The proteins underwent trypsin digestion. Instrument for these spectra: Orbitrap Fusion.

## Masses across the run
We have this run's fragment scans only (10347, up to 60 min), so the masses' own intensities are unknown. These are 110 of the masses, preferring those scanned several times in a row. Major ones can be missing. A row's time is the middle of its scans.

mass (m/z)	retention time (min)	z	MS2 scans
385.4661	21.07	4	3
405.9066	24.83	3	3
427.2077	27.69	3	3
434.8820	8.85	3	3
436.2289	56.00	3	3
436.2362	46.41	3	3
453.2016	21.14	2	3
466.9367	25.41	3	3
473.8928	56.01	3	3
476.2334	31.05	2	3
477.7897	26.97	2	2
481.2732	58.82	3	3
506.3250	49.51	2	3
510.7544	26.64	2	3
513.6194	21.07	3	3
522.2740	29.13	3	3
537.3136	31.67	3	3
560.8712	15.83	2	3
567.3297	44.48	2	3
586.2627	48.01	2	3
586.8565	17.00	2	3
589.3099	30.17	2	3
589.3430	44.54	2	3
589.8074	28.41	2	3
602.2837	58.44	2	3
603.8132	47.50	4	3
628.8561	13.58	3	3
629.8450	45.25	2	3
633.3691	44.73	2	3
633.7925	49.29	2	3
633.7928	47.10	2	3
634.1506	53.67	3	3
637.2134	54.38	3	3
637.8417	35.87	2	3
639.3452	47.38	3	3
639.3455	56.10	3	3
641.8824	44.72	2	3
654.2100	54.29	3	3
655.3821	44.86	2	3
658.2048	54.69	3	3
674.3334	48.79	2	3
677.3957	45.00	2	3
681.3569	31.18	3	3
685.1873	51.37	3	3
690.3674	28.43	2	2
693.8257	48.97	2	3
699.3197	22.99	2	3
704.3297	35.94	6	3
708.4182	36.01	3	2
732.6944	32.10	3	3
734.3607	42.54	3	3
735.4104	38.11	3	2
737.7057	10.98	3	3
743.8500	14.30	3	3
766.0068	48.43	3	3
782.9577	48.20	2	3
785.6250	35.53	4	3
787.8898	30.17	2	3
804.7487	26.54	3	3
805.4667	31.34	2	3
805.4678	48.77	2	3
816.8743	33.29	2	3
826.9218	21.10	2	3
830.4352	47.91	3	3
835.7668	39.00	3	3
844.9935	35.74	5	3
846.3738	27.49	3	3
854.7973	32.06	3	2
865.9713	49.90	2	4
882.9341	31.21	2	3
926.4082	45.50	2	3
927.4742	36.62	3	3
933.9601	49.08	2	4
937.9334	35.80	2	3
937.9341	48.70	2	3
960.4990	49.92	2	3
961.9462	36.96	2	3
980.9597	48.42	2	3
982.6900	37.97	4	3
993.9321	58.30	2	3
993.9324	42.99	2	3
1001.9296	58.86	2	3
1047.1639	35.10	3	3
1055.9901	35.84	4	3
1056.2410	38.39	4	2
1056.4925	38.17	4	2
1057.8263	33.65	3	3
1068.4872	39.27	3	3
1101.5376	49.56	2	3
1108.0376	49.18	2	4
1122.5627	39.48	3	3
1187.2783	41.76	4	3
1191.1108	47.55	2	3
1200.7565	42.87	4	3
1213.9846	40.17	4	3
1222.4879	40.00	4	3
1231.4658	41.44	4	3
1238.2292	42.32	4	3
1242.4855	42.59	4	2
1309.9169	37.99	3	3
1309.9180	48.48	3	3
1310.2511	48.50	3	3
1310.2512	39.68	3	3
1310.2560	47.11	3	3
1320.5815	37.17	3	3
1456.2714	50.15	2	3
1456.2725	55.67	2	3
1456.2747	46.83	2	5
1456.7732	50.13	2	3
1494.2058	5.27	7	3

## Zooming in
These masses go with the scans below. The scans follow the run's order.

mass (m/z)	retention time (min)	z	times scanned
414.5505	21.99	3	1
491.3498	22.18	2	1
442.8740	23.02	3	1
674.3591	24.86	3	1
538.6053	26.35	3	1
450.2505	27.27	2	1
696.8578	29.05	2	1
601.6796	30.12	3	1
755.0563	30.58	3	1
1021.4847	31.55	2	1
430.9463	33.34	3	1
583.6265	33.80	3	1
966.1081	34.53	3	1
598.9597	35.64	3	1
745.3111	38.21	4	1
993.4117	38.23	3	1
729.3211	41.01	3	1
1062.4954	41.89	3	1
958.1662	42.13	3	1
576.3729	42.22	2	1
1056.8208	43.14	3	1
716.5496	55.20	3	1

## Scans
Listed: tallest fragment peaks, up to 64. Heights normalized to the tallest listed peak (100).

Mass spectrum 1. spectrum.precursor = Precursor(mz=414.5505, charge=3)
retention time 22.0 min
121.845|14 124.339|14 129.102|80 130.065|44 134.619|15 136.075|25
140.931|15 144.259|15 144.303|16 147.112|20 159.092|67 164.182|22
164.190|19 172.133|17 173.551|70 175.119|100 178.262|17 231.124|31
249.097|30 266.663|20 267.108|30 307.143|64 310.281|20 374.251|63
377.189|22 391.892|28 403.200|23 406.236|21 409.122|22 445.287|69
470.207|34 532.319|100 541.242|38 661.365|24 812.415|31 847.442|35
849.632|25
Putative peptide: KHEWESAAKR
How sure: 99%
Fragment assignments: y1 +R (175.119), y3 +AK (374.251), y4 +A (445.287), y5 +S (532.319), y5++ (266.663), y6 +E (661.365), y7 +W (847.442), b3-H2O (377.189), W immonium (159.092)

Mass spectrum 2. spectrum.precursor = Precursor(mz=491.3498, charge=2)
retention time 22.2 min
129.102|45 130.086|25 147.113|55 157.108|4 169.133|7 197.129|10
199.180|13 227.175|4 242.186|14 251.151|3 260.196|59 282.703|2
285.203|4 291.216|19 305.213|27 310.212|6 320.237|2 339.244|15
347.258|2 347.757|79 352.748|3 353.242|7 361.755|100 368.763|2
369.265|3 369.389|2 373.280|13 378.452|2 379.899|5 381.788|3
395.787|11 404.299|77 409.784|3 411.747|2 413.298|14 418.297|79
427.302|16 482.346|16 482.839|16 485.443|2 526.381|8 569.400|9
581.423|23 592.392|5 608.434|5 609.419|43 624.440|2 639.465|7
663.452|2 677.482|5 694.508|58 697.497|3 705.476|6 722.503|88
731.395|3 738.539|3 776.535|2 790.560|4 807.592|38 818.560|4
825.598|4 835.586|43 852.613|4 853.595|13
Putative peptide: RKKPVILK
How sure: 99%
Fragment assignments: y1 +K (147.113), y2 +L (260.196), y3 +I (373.280), y5 +PV (569.400), y6 +K (697.497), y7 +K (825.598), b2 +RK (285.203), b3 +K (413.298), b5 +PV (609.419), b5++ (305.213), b6 +I (722.503), b6++ (361.755), b7 +L (835.586), b7++ (418.297), y1-H2O (129.102), y1-NH3 (130.086), y2-H2O (242.186), b5-NH3 (592.392), b6-NH3 (705.476), b6-H2O++ (352.748), b6-NH3++ (353.242), b7-NH3 (818.560), b7-NH3++ (409.784), a5 (581.423), a6 (694.508), a7 (807.592), precursor-H2O++ (482.346), precursor-NH3++ (482.839), internal PV-CO (169.133), internal PV (197.129), internal IL-CO (199.180), internal IL (227.175), internal PVI (310.212)

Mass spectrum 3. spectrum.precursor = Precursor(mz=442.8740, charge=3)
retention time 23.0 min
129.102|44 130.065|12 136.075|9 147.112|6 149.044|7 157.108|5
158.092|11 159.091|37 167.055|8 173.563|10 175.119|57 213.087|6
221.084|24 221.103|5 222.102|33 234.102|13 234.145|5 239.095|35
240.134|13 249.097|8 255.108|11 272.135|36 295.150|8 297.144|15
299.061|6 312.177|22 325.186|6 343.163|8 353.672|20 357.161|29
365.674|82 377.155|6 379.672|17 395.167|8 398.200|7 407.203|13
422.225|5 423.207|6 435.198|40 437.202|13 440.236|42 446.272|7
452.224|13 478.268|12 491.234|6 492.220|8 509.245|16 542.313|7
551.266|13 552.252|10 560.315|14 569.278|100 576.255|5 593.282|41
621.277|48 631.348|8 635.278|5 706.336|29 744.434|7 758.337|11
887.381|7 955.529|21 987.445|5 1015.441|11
Putative peptide: RDYWHEQHR
How sure: 99%
Fragment assignments: y1 +R (175.119), y2 +H (312.177), y3 +Q (440.236), y4 +E (569.278), y5 +H (706.336), y5++ (353.672), b2 +RD (272.135), b3 +Y (435.198), b4 +W (621.277), b5 +H (758.337), b5++ (379.672), b6 +E (887.381), b7 +Q (1015.441), y1-H2O (157.108), y1-NH3 (158.092), y2-NH3 (295.150), y3-H2O (422.225), y3-NH3 (423.207), y4-H2O (551.266), y4-NH3 (552.252), b2-NH3 (255.108), a3 (407.203), a4 (593.282), a7 (987.445), precursor-NH3+++ (437.202), internal HEQ-H2O (377.155), internal HEQ (395.167), Y immonium (136.075), W immonium (159.091)

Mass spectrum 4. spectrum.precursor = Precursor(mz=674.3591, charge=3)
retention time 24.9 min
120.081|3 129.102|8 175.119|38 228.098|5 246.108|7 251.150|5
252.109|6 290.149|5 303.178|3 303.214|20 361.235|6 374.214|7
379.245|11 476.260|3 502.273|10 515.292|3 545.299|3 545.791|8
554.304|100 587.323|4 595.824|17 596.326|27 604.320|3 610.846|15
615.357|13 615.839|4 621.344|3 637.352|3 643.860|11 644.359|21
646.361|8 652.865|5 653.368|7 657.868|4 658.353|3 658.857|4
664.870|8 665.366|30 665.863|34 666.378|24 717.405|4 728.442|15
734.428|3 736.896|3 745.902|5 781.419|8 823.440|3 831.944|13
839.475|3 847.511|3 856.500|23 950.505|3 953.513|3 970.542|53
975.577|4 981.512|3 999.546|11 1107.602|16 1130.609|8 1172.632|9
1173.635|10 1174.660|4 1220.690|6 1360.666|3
Putative peptide: TGSITAGTPVHPHHLPDKR
How sure: 99%
Fragment assignments: y1 +R (175.119), y2 +K (303.214), y4 +PD (515.292), y8 (999.546), y13++ (745.902), y14++ +A (781.419), y15++ +T (831.944), b3 +TGS (246.108), y6-H2O++ (374.214), y11-H2O++ (657.868), y11-NH3++ (658.353), y13-H2O++ (736.896), b3-H2O (228.098), y11-NH3++ isotope (658.857)
Likely co-fragmented peptide: KLHNQLLQAQR (2+, m/z 674.89): y2 (303.178), b3 (379.245), y4 (502.273), y5 (615.357), b5 (621.344), y6 (728.442), b6 (734.428), b7 (847.511), y7 (856.500), y8 (970.542), b8 (975.577), y9 (1107.602), y10 (1220.690)

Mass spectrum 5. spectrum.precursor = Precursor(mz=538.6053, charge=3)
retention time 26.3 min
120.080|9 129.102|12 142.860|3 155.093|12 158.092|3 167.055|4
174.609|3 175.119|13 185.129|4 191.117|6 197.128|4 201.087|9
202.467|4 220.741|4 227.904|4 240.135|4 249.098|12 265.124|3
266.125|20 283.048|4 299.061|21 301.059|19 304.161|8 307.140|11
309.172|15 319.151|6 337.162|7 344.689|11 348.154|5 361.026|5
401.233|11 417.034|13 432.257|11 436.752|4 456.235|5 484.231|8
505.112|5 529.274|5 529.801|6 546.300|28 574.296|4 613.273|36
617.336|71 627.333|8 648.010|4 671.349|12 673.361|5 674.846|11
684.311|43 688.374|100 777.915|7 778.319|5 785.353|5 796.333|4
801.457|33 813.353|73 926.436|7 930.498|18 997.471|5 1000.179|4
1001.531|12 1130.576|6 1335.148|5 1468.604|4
Putative peptide: HQAFEAEIAANKER
How sure: 99%
Fragment assignments: y1 +R (175.119), y2 +E (304.161), y3 +K (432.257), y4 +N (546.300), y5 +A (617.336), y5++ (309.172), y6 +A (688.374), y6++ (344.689), y7 +I (801.457), y7++ (401.233), y8 +E (930.498), y9 +A (1001.531), y10 +E (1130.576), y12++ +AF (674.846), b2 +HQ (266.125), b3 +A (337.162), b4 +F (484.231), b5 +E (613.273), b5++ (307.140), b6 +A (684.311), b7 +E (813.353), b8 +I (926.436), b9 +A (997.471), y1-NH3 (158.092), y4-NH3 (529.274), y6-NH3 (671.349), b2-NH3 (249.098), b3-H2O (319.151), b7-NH3 (796.333), a4 (456.235), a7 (785.353), internal IA (185.129), internal EA (201.087), internal AFE (348.154), F immonium (120.080)

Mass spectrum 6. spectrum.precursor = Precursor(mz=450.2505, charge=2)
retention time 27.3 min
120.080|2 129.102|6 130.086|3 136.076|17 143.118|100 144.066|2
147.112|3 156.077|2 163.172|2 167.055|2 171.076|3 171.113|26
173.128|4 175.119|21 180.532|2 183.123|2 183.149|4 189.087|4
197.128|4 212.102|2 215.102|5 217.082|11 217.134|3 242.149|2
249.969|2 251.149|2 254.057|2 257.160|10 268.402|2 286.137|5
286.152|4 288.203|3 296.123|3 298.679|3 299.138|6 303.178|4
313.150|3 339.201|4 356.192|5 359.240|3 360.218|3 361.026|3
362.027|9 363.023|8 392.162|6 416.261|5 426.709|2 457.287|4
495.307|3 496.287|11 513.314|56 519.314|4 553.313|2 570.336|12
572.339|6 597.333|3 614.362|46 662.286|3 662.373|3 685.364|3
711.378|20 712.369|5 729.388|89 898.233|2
Putative peptide: AVDTPLQR
How sure: 99%
Fragment assignments: y1 +R (175.119), y2 +Q (303.178), y3 +L (416.261), y4 +P (513.314), y4++ (257.160), y5 +T (614.362), y6 +D (729.388), b2 +AV (171.113), b3 +D (286.137), y2-NH3 (286.152), y4-H2O (495.307), y4-NH3 (496.287), y5-H2O++ (298.679), y6-H2O (711.378), y6-NH3 (712.369), y6-H2O++ (356.192), a2 (143.118), internal DT-CO (189.087), internal VD (215.102), internal DT (217.082), internal LQ (242.149), internal PLQ (339.201)

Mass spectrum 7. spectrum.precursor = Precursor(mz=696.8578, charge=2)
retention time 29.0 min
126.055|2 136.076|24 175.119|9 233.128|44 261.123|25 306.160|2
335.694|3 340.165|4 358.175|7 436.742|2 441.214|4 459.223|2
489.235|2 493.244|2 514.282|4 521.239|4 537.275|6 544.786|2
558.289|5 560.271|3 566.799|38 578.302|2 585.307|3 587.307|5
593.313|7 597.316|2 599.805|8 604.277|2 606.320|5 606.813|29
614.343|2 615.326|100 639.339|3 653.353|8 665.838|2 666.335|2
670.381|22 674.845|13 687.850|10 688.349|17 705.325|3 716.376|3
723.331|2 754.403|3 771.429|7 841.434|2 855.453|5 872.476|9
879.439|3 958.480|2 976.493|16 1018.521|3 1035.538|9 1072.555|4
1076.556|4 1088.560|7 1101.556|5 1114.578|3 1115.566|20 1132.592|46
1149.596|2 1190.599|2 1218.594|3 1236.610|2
Putative peptide: YPPYTTPPR[+14.0157]MR
How sure: 85%
Fragment assignments: y1 +R (175.119), y2 +M (306.160), y5 +PPR[+14.0157] (670.381), y5++ (335.694), y6 +T (771.429), y7 +T (872.476), y7++ (436.742), y8 +Y (1035.538), y9 +P (1132.592), y9++ (566.799), y10++ +P (615.326), b2 +YP (261.123), b3 +P (358.175), b4 +Y (521.239), b6 +TT (723.331), b10 (1218.594), y5-NH3 (653.353), y6-NH3 (754.403), y7-NH3 (855.453), y8-NH3 (1018.521), y9-H2O (1114.578), y9-NH3 (1115.566), y9-NH3++ (558.289), y10-H2O++ (606.320), y10-NH3++ (606.813), b3-H2O (340.165), b5-H2O (604.277), b6-H2O (705.325), a2 (233.128), a4 (493.244), a10 (1190.599), precursor-H2O++ (687.850), precursor-NH3++ (688.349), internal PPYT (459.223), internal PPYTT (560.271), Y immonium (136.076)

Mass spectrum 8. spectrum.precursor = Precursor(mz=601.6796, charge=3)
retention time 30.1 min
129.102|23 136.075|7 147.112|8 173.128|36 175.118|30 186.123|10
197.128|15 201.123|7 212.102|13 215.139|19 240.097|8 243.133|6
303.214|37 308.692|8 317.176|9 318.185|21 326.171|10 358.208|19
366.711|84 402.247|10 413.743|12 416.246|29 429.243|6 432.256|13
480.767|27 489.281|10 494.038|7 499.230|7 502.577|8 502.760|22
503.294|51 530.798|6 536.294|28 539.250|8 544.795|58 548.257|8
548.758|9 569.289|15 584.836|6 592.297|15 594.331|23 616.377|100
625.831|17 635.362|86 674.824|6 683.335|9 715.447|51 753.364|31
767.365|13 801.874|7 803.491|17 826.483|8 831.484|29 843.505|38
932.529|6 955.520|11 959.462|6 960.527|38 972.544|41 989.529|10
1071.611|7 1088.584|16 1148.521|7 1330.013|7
Putative peptide: HRIEVPVEQVLAEKR
How sure: 99%
Fragment assignments: y1 +R (175.118), y2 +K (303.214), y3 +E (432.256), y4 +A (503.294), y5 +L (616.377), y5++ (308.692), y6 +V (715.447), y7 +Q (843.505), y8 +E (972.544), y9 +V (1071.611), y10++ +P (584.836), b4 (536.294), b5 +V (635.362), b5++ (318.185), b6++ +P (366.711), b7 +V (831.484), b7++ (416.246), b8 +E (960.527), b8++ (480.767), b9 +Q (1088.584), b9++ (544.795), b10++ +V (594.331), y7-NH3 (826.483), y7-NH3++ (413.743), y8-NH3 (955.520), a7 (803.491), a8 (932.529), internal VP (197.128), internal IE-CO (215.139), internal IE (243.133), internal EVP (326.171)

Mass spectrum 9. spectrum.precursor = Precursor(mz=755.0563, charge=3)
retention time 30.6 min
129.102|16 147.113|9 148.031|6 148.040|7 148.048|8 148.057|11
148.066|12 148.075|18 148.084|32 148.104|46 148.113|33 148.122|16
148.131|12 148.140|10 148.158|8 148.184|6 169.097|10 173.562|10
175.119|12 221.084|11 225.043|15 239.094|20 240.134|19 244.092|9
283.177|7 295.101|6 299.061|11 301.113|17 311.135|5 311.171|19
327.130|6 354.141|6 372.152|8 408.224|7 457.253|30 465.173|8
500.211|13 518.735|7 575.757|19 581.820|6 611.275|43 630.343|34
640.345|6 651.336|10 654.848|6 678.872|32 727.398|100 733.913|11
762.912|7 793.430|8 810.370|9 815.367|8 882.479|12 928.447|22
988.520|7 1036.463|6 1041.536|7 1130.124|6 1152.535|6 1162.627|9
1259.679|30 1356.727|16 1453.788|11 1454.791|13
Putative peptide: GAGDQAPAAAPPPPGSKPYVGMVK
How sure: 85%
Fragment assignments: y1 +K (147.113), y7 (793.430), y11 (1162.627), y11++ (581.820), y12 +P (1259.679), y12++ (630.343), y13 +P (1356.727), y13++ (678.872), y14 +P (1453.788), y14++ (727.398), y15++ +A (762.912), y18++ +PAA (882.479), b4 (301.113), b6 +QA (500.211), b10 (810.370), y1-H2O (129.102), internal APA (240.134), internal AGD (244.092), internal APAA (311.171), internal AGDQ (372.152), internal PAAAP (408.224), y14 isotope (1454.791)

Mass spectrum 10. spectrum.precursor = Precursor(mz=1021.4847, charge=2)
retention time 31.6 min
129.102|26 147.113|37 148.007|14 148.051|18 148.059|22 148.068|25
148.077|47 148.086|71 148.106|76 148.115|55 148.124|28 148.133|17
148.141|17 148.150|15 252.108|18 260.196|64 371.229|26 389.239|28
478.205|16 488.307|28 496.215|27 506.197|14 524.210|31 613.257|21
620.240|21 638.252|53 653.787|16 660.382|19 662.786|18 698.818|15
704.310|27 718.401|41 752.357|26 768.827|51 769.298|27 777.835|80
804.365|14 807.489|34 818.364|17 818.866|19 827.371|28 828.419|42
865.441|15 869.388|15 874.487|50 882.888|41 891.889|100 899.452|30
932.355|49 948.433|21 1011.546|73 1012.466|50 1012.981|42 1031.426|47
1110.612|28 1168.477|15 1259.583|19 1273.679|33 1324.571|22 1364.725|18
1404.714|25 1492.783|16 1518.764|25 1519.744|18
Putative peptide: EDAAHNMYVHGVTEVEIK
How sure: 99%
Fragment assignments: y1 +K (147.113), y2 +I (260.196), y3 +E (389.239), y4 +V (488.307), y6 +TE (718.401), y8 +GV (874.487), y9 +H (1011.546), y10 +V (1110.612), y11 +Y (1273.679), y12 +M (1404.714), y13 +N (1518.764), y14++ +H (828.419), y16++ +AA (899.452), b5 (524.210), b6 +N (638.252), b7 +M (769.298), b8 +Y (932.355), b9 +V (1031.426), b10 +H (1168.477), b11++ +G (613.257), b12 +V (1324.571), b12++ (662.786), b14++ +TE (777.835), b15++ +V (827.371), b16++ +E (891.889), b17++ +I (948.433), y1-H2O (129.102), y3-H2O (371.229), b5-H2O (506.197), b6-H2O (620.240), b12-H2O++ (653.787), b13-H2O++ (704.310), b14-H2O++ (768.827), b15-H2O++ (818.364), b16-H2O++ (882.888), a5 (496.215), precursor-NH3++ (1012.981), internal HN (252.108), b15-H2O++ isotope (818.866)

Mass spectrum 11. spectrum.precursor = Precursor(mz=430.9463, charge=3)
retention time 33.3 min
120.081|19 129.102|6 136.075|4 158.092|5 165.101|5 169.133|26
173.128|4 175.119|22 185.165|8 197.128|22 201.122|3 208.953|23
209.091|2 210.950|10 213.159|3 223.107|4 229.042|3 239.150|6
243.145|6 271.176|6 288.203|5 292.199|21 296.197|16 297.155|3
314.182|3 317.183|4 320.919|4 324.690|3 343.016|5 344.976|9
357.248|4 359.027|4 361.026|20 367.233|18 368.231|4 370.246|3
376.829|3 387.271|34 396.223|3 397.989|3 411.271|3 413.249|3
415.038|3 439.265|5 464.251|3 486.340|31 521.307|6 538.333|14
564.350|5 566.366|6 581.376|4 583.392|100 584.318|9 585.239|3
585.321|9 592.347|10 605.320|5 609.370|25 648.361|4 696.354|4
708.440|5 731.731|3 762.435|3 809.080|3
Putative peptide: KNPVVAVPVVLR
How sure: 99%
Fragment assignments: y1 +R (175.119), y2 +L (288.203), y3 +V (387.271), y4 +V (486.340), y5 +P (583.392), y5++ (292.199), b2 +KN (243.145), b4 +PV (439.265), b5 +V (538.333), b6 +A (609.370), b7 +V (708.440), y1-NH3 (158.092), y2-NH3 (271.176), y3-NH3 (370.246), y5-NH3 (566.366), b5-NH3 (521.307), b6-NH3 (592.347), a4 (411.271), a6 (581.376), internal PV-CO (169.133), internal VL-CO (185.165), internal PV (197.128), internal VL (213.159), internal PVV (296.197), internal PVVA (367.233)

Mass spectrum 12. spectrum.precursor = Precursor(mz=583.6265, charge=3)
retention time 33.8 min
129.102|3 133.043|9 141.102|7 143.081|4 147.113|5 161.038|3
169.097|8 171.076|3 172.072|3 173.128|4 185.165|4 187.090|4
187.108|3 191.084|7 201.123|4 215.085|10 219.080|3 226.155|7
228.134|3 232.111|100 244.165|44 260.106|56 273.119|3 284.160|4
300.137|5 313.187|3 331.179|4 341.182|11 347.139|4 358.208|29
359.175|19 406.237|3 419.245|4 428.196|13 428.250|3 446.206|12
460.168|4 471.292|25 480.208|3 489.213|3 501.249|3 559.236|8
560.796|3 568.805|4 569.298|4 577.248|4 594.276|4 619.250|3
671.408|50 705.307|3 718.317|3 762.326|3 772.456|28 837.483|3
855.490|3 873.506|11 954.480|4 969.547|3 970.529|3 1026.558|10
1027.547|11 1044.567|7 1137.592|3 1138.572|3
Putative peptide: C[+57.0215]VVSMQGNTTSIINPK
How sure: 99%
Fragment assignments: y1 +K (147.113), y2 +P (244.165), y3 +N (358.208), y4 +I (471.292), y6 +SI (671.408), y7 +T (772.456), y8 +T (873.506), y10 +GN (1044.567), b2 +C[+57.0215]V (260.106), b3 +V (359.175), b4 +S (446.206), b5 +M (577.248), b6 +Q (705.307), b7 +G (762.326), y1-H2O (129.102), y2-H2O (226.155), y3-NH3 (341.182), y8-H2O (855.490), y8-H2O++ (428.250), y9-NH3 (970.529), y10-H2O (1026.558), y10-NH3 (1027.547), b4-H2O (428.196), b5-H2O (559.236), a1 (133.043), a2 (232.111), a3 (331.179), internal VS-H2O (169.097), internal GN (172.072), internal SI-CO (173.128), internal VS (187.108), internal SM-CO (191.084), internal SI (201.123), internal SM (219.080), internal IN (228.134), internal GNT (273.119), internal SMQ (347.139)

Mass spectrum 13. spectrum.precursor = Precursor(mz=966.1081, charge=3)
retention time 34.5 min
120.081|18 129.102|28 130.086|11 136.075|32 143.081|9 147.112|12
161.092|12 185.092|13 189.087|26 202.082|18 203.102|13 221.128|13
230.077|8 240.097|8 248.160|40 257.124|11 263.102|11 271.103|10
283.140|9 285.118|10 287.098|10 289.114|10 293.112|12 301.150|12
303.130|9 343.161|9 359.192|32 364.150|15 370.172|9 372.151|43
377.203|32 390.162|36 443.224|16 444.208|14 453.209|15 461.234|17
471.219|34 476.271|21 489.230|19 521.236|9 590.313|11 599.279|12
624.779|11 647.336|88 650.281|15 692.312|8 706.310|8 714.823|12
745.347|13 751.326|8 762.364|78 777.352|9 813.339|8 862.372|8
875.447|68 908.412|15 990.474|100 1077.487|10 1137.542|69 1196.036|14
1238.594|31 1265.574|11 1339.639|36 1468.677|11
Putative peptide: TSNSVQQYKDNYETTFDLDGNVETK
How sure: 99%
Fragment assignments: y1 +K (147.112), y2 +T (248.160), y3 +E (377.203), y4 +V (476.271), y5 +N (590.313), y6 +G (647.336), y7 +D (762.364), y8 +L (875.447), y9 +D (990.474), y10 +F (1137.542), y11 +T (1238.594), y12 +T (1339.639), y13 +E (1468.677), b2 +TS (189.087), b3 +N (303.130), b4 +S (390.162), b5 +V (489.230), b7 +QQ (745.347), b8 +Y (908.412), b11 +KDN (1265.574), b12++ +Y (714.823), y1-H2O (129.102), y1-NH3 (130.086), y3-H2O (359.192), y20-NH3++ (1196.036), b3-H2O (285.118), b4-H2O (372.151), b5-H2O (471.219), b6-H2O (599.279), b11-NH3++ (624.779), b12-NH3++ (706.310), a2 (161.092), a5 (461.234), internal TT-H2O (185.092), internal SN (202.082), internal TT (203.102), internal DN (230.077), internal QQ (257.124), internal FD (263.102), internal SNS-H2O (271.103), internal NSV-H2O (283.140), internal DGN (287.098), internal SNS (289.114), internal YE (293.112), internal NSV (301.150), internal NVE (343.161), internal TFD (364.150), internal SVQQ (443.224), internal NVET (444.208), internal YKDN (521.236), F immonium (120.081), Y immonium (136.075)

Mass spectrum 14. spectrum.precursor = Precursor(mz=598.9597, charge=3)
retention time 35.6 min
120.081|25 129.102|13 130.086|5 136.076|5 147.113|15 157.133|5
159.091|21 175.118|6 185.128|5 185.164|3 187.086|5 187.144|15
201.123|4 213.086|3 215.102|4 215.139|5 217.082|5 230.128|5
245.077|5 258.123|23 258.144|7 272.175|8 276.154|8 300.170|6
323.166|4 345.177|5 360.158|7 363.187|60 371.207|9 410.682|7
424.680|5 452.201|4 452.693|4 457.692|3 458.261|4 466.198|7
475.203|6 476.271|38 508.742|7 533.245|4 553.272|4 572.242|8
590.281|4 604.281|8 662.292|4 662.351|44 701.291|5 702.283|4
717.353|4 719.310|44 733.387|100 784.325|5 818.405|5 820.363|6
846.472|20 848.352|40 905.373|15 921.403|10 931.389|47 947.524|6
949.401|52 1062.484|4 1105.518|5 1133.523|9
Putative peptide: FNRDADETIAWISEK
How sure: 99%
Fragment assignments: y1 +K (147.113), y2 +E (276.154), y3 +S (363.187), y4 +I (476.271), y5 +W (662.351), y6 +A (733.387), y7 +I (846.472), y8 +T (947.524), b4 (533.245), b5 +A (604.281), b6 +D (719.310), b6++ (360.158), b7 +E (848.352), b7++ (424.680), b8 +T (949.401), b8++ (475.203), b9 +I (1062.484), b10 +A (1133.523), y1-H2O (129.102), y1-NH3 (130.086), y2-H2O (258.144), y3-H2O (345.177), y4-H2O (458.261), y4-NH3++ (230.128), y5-NH3++ (323.166), b4-H2O++ (258.123), b6-NH3 (702.283), b8-H2O (931.389), b8-H2O++ (466.198), a7 (820.363), a8 (921.403), internal IA-CO (157.133), internal IA (185.128), internal TI-CO (187.144), internal IS (201.123), internal TI (215.139), internal SE (217.082), internal DE (245.077), internal WI-CO (272.175), internal WI (300.170), internal IAW (371.207), F immonium (120.081), W immonium (159.091)

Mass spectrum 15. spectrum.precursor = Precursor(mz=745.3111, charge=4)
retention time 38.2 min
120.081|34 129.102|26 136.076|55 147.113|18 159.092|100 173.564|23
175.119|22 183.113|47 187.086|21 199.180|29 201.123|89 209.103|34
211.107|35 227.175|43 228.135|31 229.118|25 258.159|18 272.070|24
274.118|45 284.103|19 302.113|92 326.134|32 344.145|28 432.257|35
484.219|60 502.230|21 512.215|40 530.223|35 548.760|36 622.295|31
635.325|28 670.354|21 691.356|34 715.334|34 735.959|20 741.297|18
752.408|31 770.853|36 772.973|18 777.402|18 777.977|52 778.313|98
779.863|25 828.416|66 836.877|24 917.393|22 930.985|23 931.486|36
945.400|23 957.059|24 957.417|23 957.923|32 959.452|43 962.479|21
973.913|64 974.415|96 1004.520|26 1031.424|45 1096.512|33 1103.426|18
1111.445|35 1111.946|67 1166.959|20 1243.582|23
Putative peptide: EVDWVQC[+57.0215]DGGC[+57.0215]DQWFHMHC[+57.0215]VGLSR
How sure: 99%
Fragment assignments: y1 +R (175.119), y4 +GLS (432.257), y6 +C[+57.0215]V (691.356), y7 +H (828.416), y8 +M (959.452), y9 +H (1096.512), y9++ (548.760), y10 +F (1243.582), y10++ (622.295), y11++ +W (715.334), y13++ +DQ (836.877), y15++ +GC[+57.0215] (945.400), y16++ +G (973.913), y17++ +D (1031.424), y18++ +C[+57.0215] (1111.445), y18+++ (741.297), b2 +EV (229.118), b3 +D (344.145), b4 +W (530.223), y12-NH3++ (770.853), y19-NH3++ (1166.959), b2-H2O (211.107), b3-H2O (326.134), b4-H2O (512.215), a2 (201.123), a4 (502.230), internal VQ (228.135), internal DW-CO (274.118), internal DW (302.113), F immonium (120.081), W immonium (159.092), y16++ isotope (974.415), y18++ isotope (1111.946)

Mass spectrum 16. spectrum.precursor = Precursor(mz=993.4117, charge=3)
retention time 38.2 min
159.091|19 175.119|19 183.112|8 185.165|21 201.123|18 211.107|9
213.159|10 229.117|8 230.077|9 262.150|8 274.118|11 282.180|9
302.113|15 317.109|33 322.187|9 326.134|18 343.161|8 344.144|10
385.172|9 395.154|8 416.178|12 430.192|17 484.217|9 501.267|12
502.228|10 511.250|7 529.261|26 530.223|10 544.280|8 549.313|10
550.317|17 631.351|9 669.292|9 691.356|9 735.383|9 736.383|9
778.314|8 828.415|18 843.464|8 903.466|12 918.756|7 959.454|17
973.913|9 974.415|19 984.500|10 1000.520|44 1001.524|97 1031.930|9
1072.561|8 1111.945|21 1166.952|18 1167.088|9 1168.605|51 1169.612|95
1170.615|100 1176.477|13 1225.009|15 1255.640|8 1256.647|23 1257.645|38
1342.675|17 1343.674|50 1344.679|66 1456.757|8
The same neutral mass as scan 15, at another charge and at about the same time. Recurring here: that scan's b2, b3, b4, y1, y6, y7, y8 and y16++.
Putative peptide: EVDWVQC[+57.0215]DGGC[+57.0215]DQWFHMHC[+57.0215]VGLSR
How sure: 90%
Fragment assignments: y1 +R (175.119), y2 +S (262.150), y6 (691.356), y7 +H (828.415), y8 +M (959.454), y16++ (973.913), y20++ (1225.009), b2 +EV (229.117), b3 +D (344.144), b4 +W (530.223), y19-NH3++ (1166.952), b2-H2O (211.107), b3-H2O (326.134), a2 (201.123), a4 (502.228), W immonium (159.091), y16++ isotope (974.415)

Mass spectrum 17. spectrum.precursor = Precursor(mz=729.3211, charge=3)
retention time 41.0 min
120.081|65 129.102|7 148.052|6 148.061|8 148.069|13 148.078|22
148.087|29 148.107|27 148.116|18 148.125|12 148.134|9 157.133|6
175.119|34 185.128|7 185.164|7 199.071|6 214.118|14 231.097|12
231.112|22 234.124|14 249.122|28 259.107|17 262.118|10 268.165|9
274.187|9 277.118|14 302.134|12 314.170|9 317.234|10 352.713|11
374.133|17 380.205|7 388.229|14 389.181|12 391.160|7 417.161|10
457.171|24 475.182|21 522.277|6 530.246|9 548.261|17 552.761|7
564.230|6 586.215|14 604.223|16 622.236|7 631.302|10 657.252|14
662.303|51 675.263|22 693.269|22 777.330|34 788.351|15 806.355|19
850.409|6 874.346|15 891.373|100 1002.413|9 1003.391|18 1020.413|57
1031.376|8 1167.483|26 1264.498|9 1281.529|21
Putative peptide: EFDTEALVNFENDNC[+57.0215]NVR
How sure: 99%
Fragment assignments: y1 +R (175.119), y2 +V (274.187), y3 +N (388.229), y4 +C[+57.0215] (548.261), y5 +N (662.303), y6 +D (777.330), y7 +N (891.373), y8 +E (1020.413), y9 +F (1167.483), y10 +N (1281.529), b2 +EF (277.118), b5 +DTE (622.236), b6 +A (693.269), b7 +L (806.355), y4-H2O (530.246), y7-NH3 (874.346), y8-H2O (1002.413), y8-NH3 (1003.391), y10-NH3 (1264.498), b2-H2O (259.107), b3-H2O (374.133), b4-H2O (475.182), b5-H2O (604.223), b6-H2O (675.263), b7-H2O (788.351), a2 (249.122), internal AL-CO (157.133), internal AL (185.128), internal VN (214.118), internal TE (231.097), internal NF-CO (234.124), internal NF (262.118), internal TEA (302.134), internal EAL (314.170), internal NFE (391.160), internal DTEA (417.161), F immonium (120.081)

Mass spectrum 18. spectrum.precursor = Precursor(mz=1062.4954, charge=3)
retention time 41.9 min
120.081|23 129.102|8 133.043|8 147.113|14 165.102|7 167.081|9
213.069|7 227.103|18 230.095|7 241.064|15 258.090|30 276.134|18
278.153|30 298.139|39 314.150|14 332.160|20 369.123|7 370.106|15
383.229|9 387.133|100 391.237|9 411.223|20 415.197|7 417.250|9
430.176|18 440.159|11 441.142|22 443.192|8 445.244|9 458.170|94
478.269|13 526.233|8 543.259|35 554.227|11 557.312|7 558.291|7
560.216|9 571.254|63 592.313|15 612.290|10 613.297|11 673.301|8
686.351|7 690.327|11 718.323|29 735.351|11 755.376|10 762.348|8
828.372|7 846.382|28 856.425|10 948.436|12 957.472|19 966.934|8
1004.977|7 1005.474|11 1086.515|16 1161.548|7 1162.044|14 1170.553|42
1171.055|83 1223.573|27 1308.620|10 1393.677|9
Putative peptide: C[+57.0215]PEALFQPSFLGMEANGIHETTYNSIMK
How sure: 99%
Fragment assignments: y1 +K (147.113), y2 +M (278.153), y3 +I (391.237), y4 +S (478.269), y5 +N (592.313), y6 +Y (755.376), y7 +T (856.425), y8 +T (957.472), y9 +E (1086.515), y10 +H (1223.573), y10++ (612.290), y12 +GI (1393.677), y17++ (948.436), y18++ +L (1004.977), y21++ +PSF (1170.553), b2 +C[+57.0215]P (258.090), b3 +E (387.133), b4 +A (458.170), b5 +L (571.254), b6 +F (718.323), b7 +Q (846.382), y1-H2O (129.102), y21-H2O++ (1161.548), y21-NH3++ (1162.044), b3-H2O (369.123), b4-H2O (440.159), b7-H2O (828.372), a1 (133.043), a2 (230.095), a4 (430.176), a5 (543.259), a6 (690.327), internal PE (227.103), internal FQ (276.134), internal PEA (298.139), internal PSF-H2O (314.150), internal PSF (332.160), internal PEAL (411.223), internal PSFL (445.244), internal PEALF (558.291), internal PEALFQ (686.351), F immonium (120.081), y18++ isotope (1005.474), y21++ isotope (1171.055)

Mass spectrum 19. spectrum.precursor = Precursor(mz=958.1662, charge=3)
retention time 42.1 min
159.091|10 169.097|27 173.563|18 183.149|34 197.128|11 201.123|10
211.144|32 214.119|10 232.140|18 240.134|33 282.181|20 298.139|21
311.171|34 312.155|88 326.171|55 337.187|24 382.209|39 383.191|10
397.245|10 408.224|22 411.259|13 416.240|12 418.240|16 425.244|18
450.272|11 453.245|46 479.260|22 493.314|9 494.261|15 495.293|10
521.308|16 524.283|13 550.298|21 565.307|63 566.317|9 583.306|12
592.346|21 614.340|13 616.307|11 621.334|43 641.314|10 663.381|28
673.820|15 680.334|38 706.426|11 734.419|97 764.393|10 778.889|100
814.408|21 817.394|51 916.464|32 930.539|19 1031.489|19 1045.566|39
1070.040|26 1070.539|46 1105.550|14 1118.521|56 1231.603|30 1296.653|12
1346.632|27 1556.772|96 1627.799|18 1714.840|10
Putative peptide: LPAPAAAAAPVDLSAPLDLSDVHDFSVGR
How sure: 99%
Fragment assignments: y2 +GR (232.140), y4 +SV (418.240), y5 +F (565.307), y6 +D (680.334), y7 +H (817.394), y8 +V (916.464), y9 +D (1031.489), y10 +S (1118.521), y11 +L (1231.603), y11++ (616.307), y12 +D (1346.632), y12++ (673.820), y14 +PL (1556.772), y14++ (778.889), y15 +A (1627.799), y15++ (814.408), y16 +S (1714.840), y20++ (1070.040), y21++ +A (1105.550), b2 +LP (211.144), b3 +A (282.181), b5 +PA (450.272), b6 +A (521.308), b7 +A (592.346), b8 +A (663.381), b9 +A (734.419), b11 +PV (930.539), b12 +D (1045.566), a2 (183.149), a6 (493.314), a9 (706.426), internal PA (169.097), internal PV (197.128), internal LS (201.123), internal AAA (214.119), internal APA (240.134), internal APAA (311.171), internal PVD (312.155), internal PLD (326.171), internal PAPA (337.187), internal PAAAA (382.209), internal APVD (383.191), internal PAPAA (408.224), internal PAAAAA (453.245), internal PAPAAA (479.260), internal PVDLSA (583.306), internal PLDLSD (641.314), y20++ isotope (1070.539)

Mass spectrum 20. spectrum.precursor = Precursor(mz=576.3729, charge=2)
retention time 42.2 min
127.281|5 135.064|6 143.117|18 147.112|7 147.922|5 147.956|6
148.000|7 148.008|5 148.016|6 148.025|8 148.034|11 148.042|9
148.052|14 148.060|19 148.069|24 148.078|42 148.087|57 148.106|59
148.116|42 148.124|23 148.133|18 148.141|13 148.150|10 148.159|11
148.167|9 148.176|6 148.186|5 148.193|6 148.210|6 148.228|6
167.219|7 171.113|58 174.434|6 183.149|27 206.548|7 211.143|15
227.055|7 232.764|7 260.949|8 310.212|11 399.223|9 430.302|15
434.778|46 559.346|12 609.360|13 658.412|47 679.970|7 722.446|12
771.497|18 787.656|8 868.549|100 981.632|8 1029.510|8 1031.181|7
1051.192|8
Putative peptide: VALPIVEGLIK
How sure: 99%
Fragment assignments: y1 +K (147.112), y4 +GLI (430.302), y5 +E (559.346), y6 +V (658.412), y7 +I (771.497), y8 +P (868.549), y8++ (434.778), y9 +L (981.632), b2 +VA (171.113), b7 (722.446), a2 (143.117), internal PIV (310.212), internal IVEG (399.223), internal PIVEGL (609.360)

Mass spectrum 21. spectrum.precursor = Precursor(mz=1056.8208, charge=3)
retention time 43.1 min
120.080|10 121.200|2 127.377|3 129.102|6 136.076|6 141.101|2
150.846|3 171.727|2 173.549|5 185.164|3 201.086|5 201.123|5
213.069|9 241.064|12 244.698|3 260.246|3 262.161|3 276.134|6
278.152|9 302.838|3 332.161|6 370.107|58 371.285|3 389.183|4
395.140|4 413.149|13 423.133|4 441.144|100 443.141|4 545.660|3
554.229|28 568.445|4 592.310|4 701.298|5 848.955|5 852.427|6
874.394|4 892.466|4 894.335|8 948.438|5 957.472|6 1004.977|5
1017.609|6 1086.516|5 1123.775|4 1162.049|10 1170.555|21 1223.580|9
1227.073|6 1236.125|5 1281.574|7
Putative peptide: C[+39.9949]PEALFQPSFLGMEANGIHETTYNSIMK
How sure: 40%
Fragment assignments: y2 +MK (278.152), y5 +NSI (592.310), y8 +TTY (957.472), y9 +E (1086.516), y10 +H (1223.580), y17++ (948.438), y18++ +L (1004.977), y21++ +PSF (1170.555), b2 +C[+39.9949]P (241.064), b3 +E (370.107), b4 +A (441.144), b5 +L (554.229), b6 +F (701.298), y1-H2O (129.102), y21-NH3++ (1162.049), b4-H2O (423.133), a2 (213.069), a4 (413.149), internal EA (201.086), internal SI (201.123), internal FQ (276.134), internal PSF (332.161), F immonium (120.080), Y immonium (136.076)

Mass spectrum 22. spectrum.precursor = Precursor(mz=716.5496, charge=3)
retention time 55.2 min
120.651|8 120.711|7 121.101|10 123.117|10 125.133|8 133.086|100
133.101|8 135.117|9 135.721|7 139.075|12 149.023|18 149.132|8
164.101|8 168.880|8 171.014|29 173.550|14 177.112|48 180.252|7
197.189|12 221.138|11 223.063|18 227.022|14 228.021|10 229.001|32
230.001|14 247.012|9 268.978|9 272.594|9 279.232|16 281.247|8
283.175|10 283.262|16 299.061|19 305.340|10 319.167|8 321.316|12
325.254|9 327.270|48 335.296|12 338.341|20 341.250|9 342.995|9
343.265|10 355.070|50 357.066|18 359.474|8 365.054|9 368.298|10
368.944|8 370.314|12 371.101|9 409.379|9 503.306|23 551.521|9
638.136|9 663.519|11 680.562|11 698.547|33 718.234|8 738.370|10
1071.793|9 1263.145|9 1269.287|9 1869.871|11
Putative peptide: unidentified

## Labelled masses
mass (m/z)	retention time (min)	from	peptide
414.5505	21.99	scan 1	KHEWESAAKR
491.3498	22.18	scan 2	RKKPVILK
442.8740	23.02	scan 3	RDYWHEQHR
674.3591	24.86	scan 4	TGSITAGTPVHPHHLPDKR
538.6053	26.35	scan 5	HQAFEAEIAANKER
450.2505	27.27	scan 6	AVDTPLQR
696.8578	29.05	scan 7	YPPYTTPPR[+14.0157]MR
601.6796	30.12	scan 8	HRIEVPVEQVLAEKR
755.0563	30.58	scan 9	GAGDQAPAAAPPPPGSKPYVGMVK
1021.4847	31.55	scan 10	EDAAHNMYVHGVTEVEIK
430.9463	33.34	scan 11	KNPVVAVPVVLR
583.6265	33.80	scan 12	C[+57.0215]VVSMQGNTTSIINPK
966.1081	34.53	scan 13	TSNSVQQYKDNYETTFDLDGNVETK
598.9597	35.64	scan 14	FNRDADETIAWISEK
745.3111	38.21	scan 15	EVDWVQC[+57.0215]DGGC[+57.0215]DQWFHMHC[+57.0215]VGLSR
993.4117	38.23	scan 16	EVDWVQC[+57.0215]DGGC[+57.0215]DQWFHMHC[+57.0215]VGLSR
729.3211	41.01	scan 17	EFDTEALVNFENDNC[+57.0215]NVR
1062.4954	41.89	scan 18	C[+57.0215]PEALFQPSFLGMEANGIHETTYNSIMK
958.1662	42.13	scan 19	LPAPAAAAAPVDLSAPLDLSDVHDFSVGR
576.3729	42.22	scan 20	VALPIVEGLIK
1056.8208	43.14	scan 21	C[+39.9949]PEALFQPSFLGMEANGIHETTYNSIMK (only a guess)
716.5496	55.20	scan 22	not assigned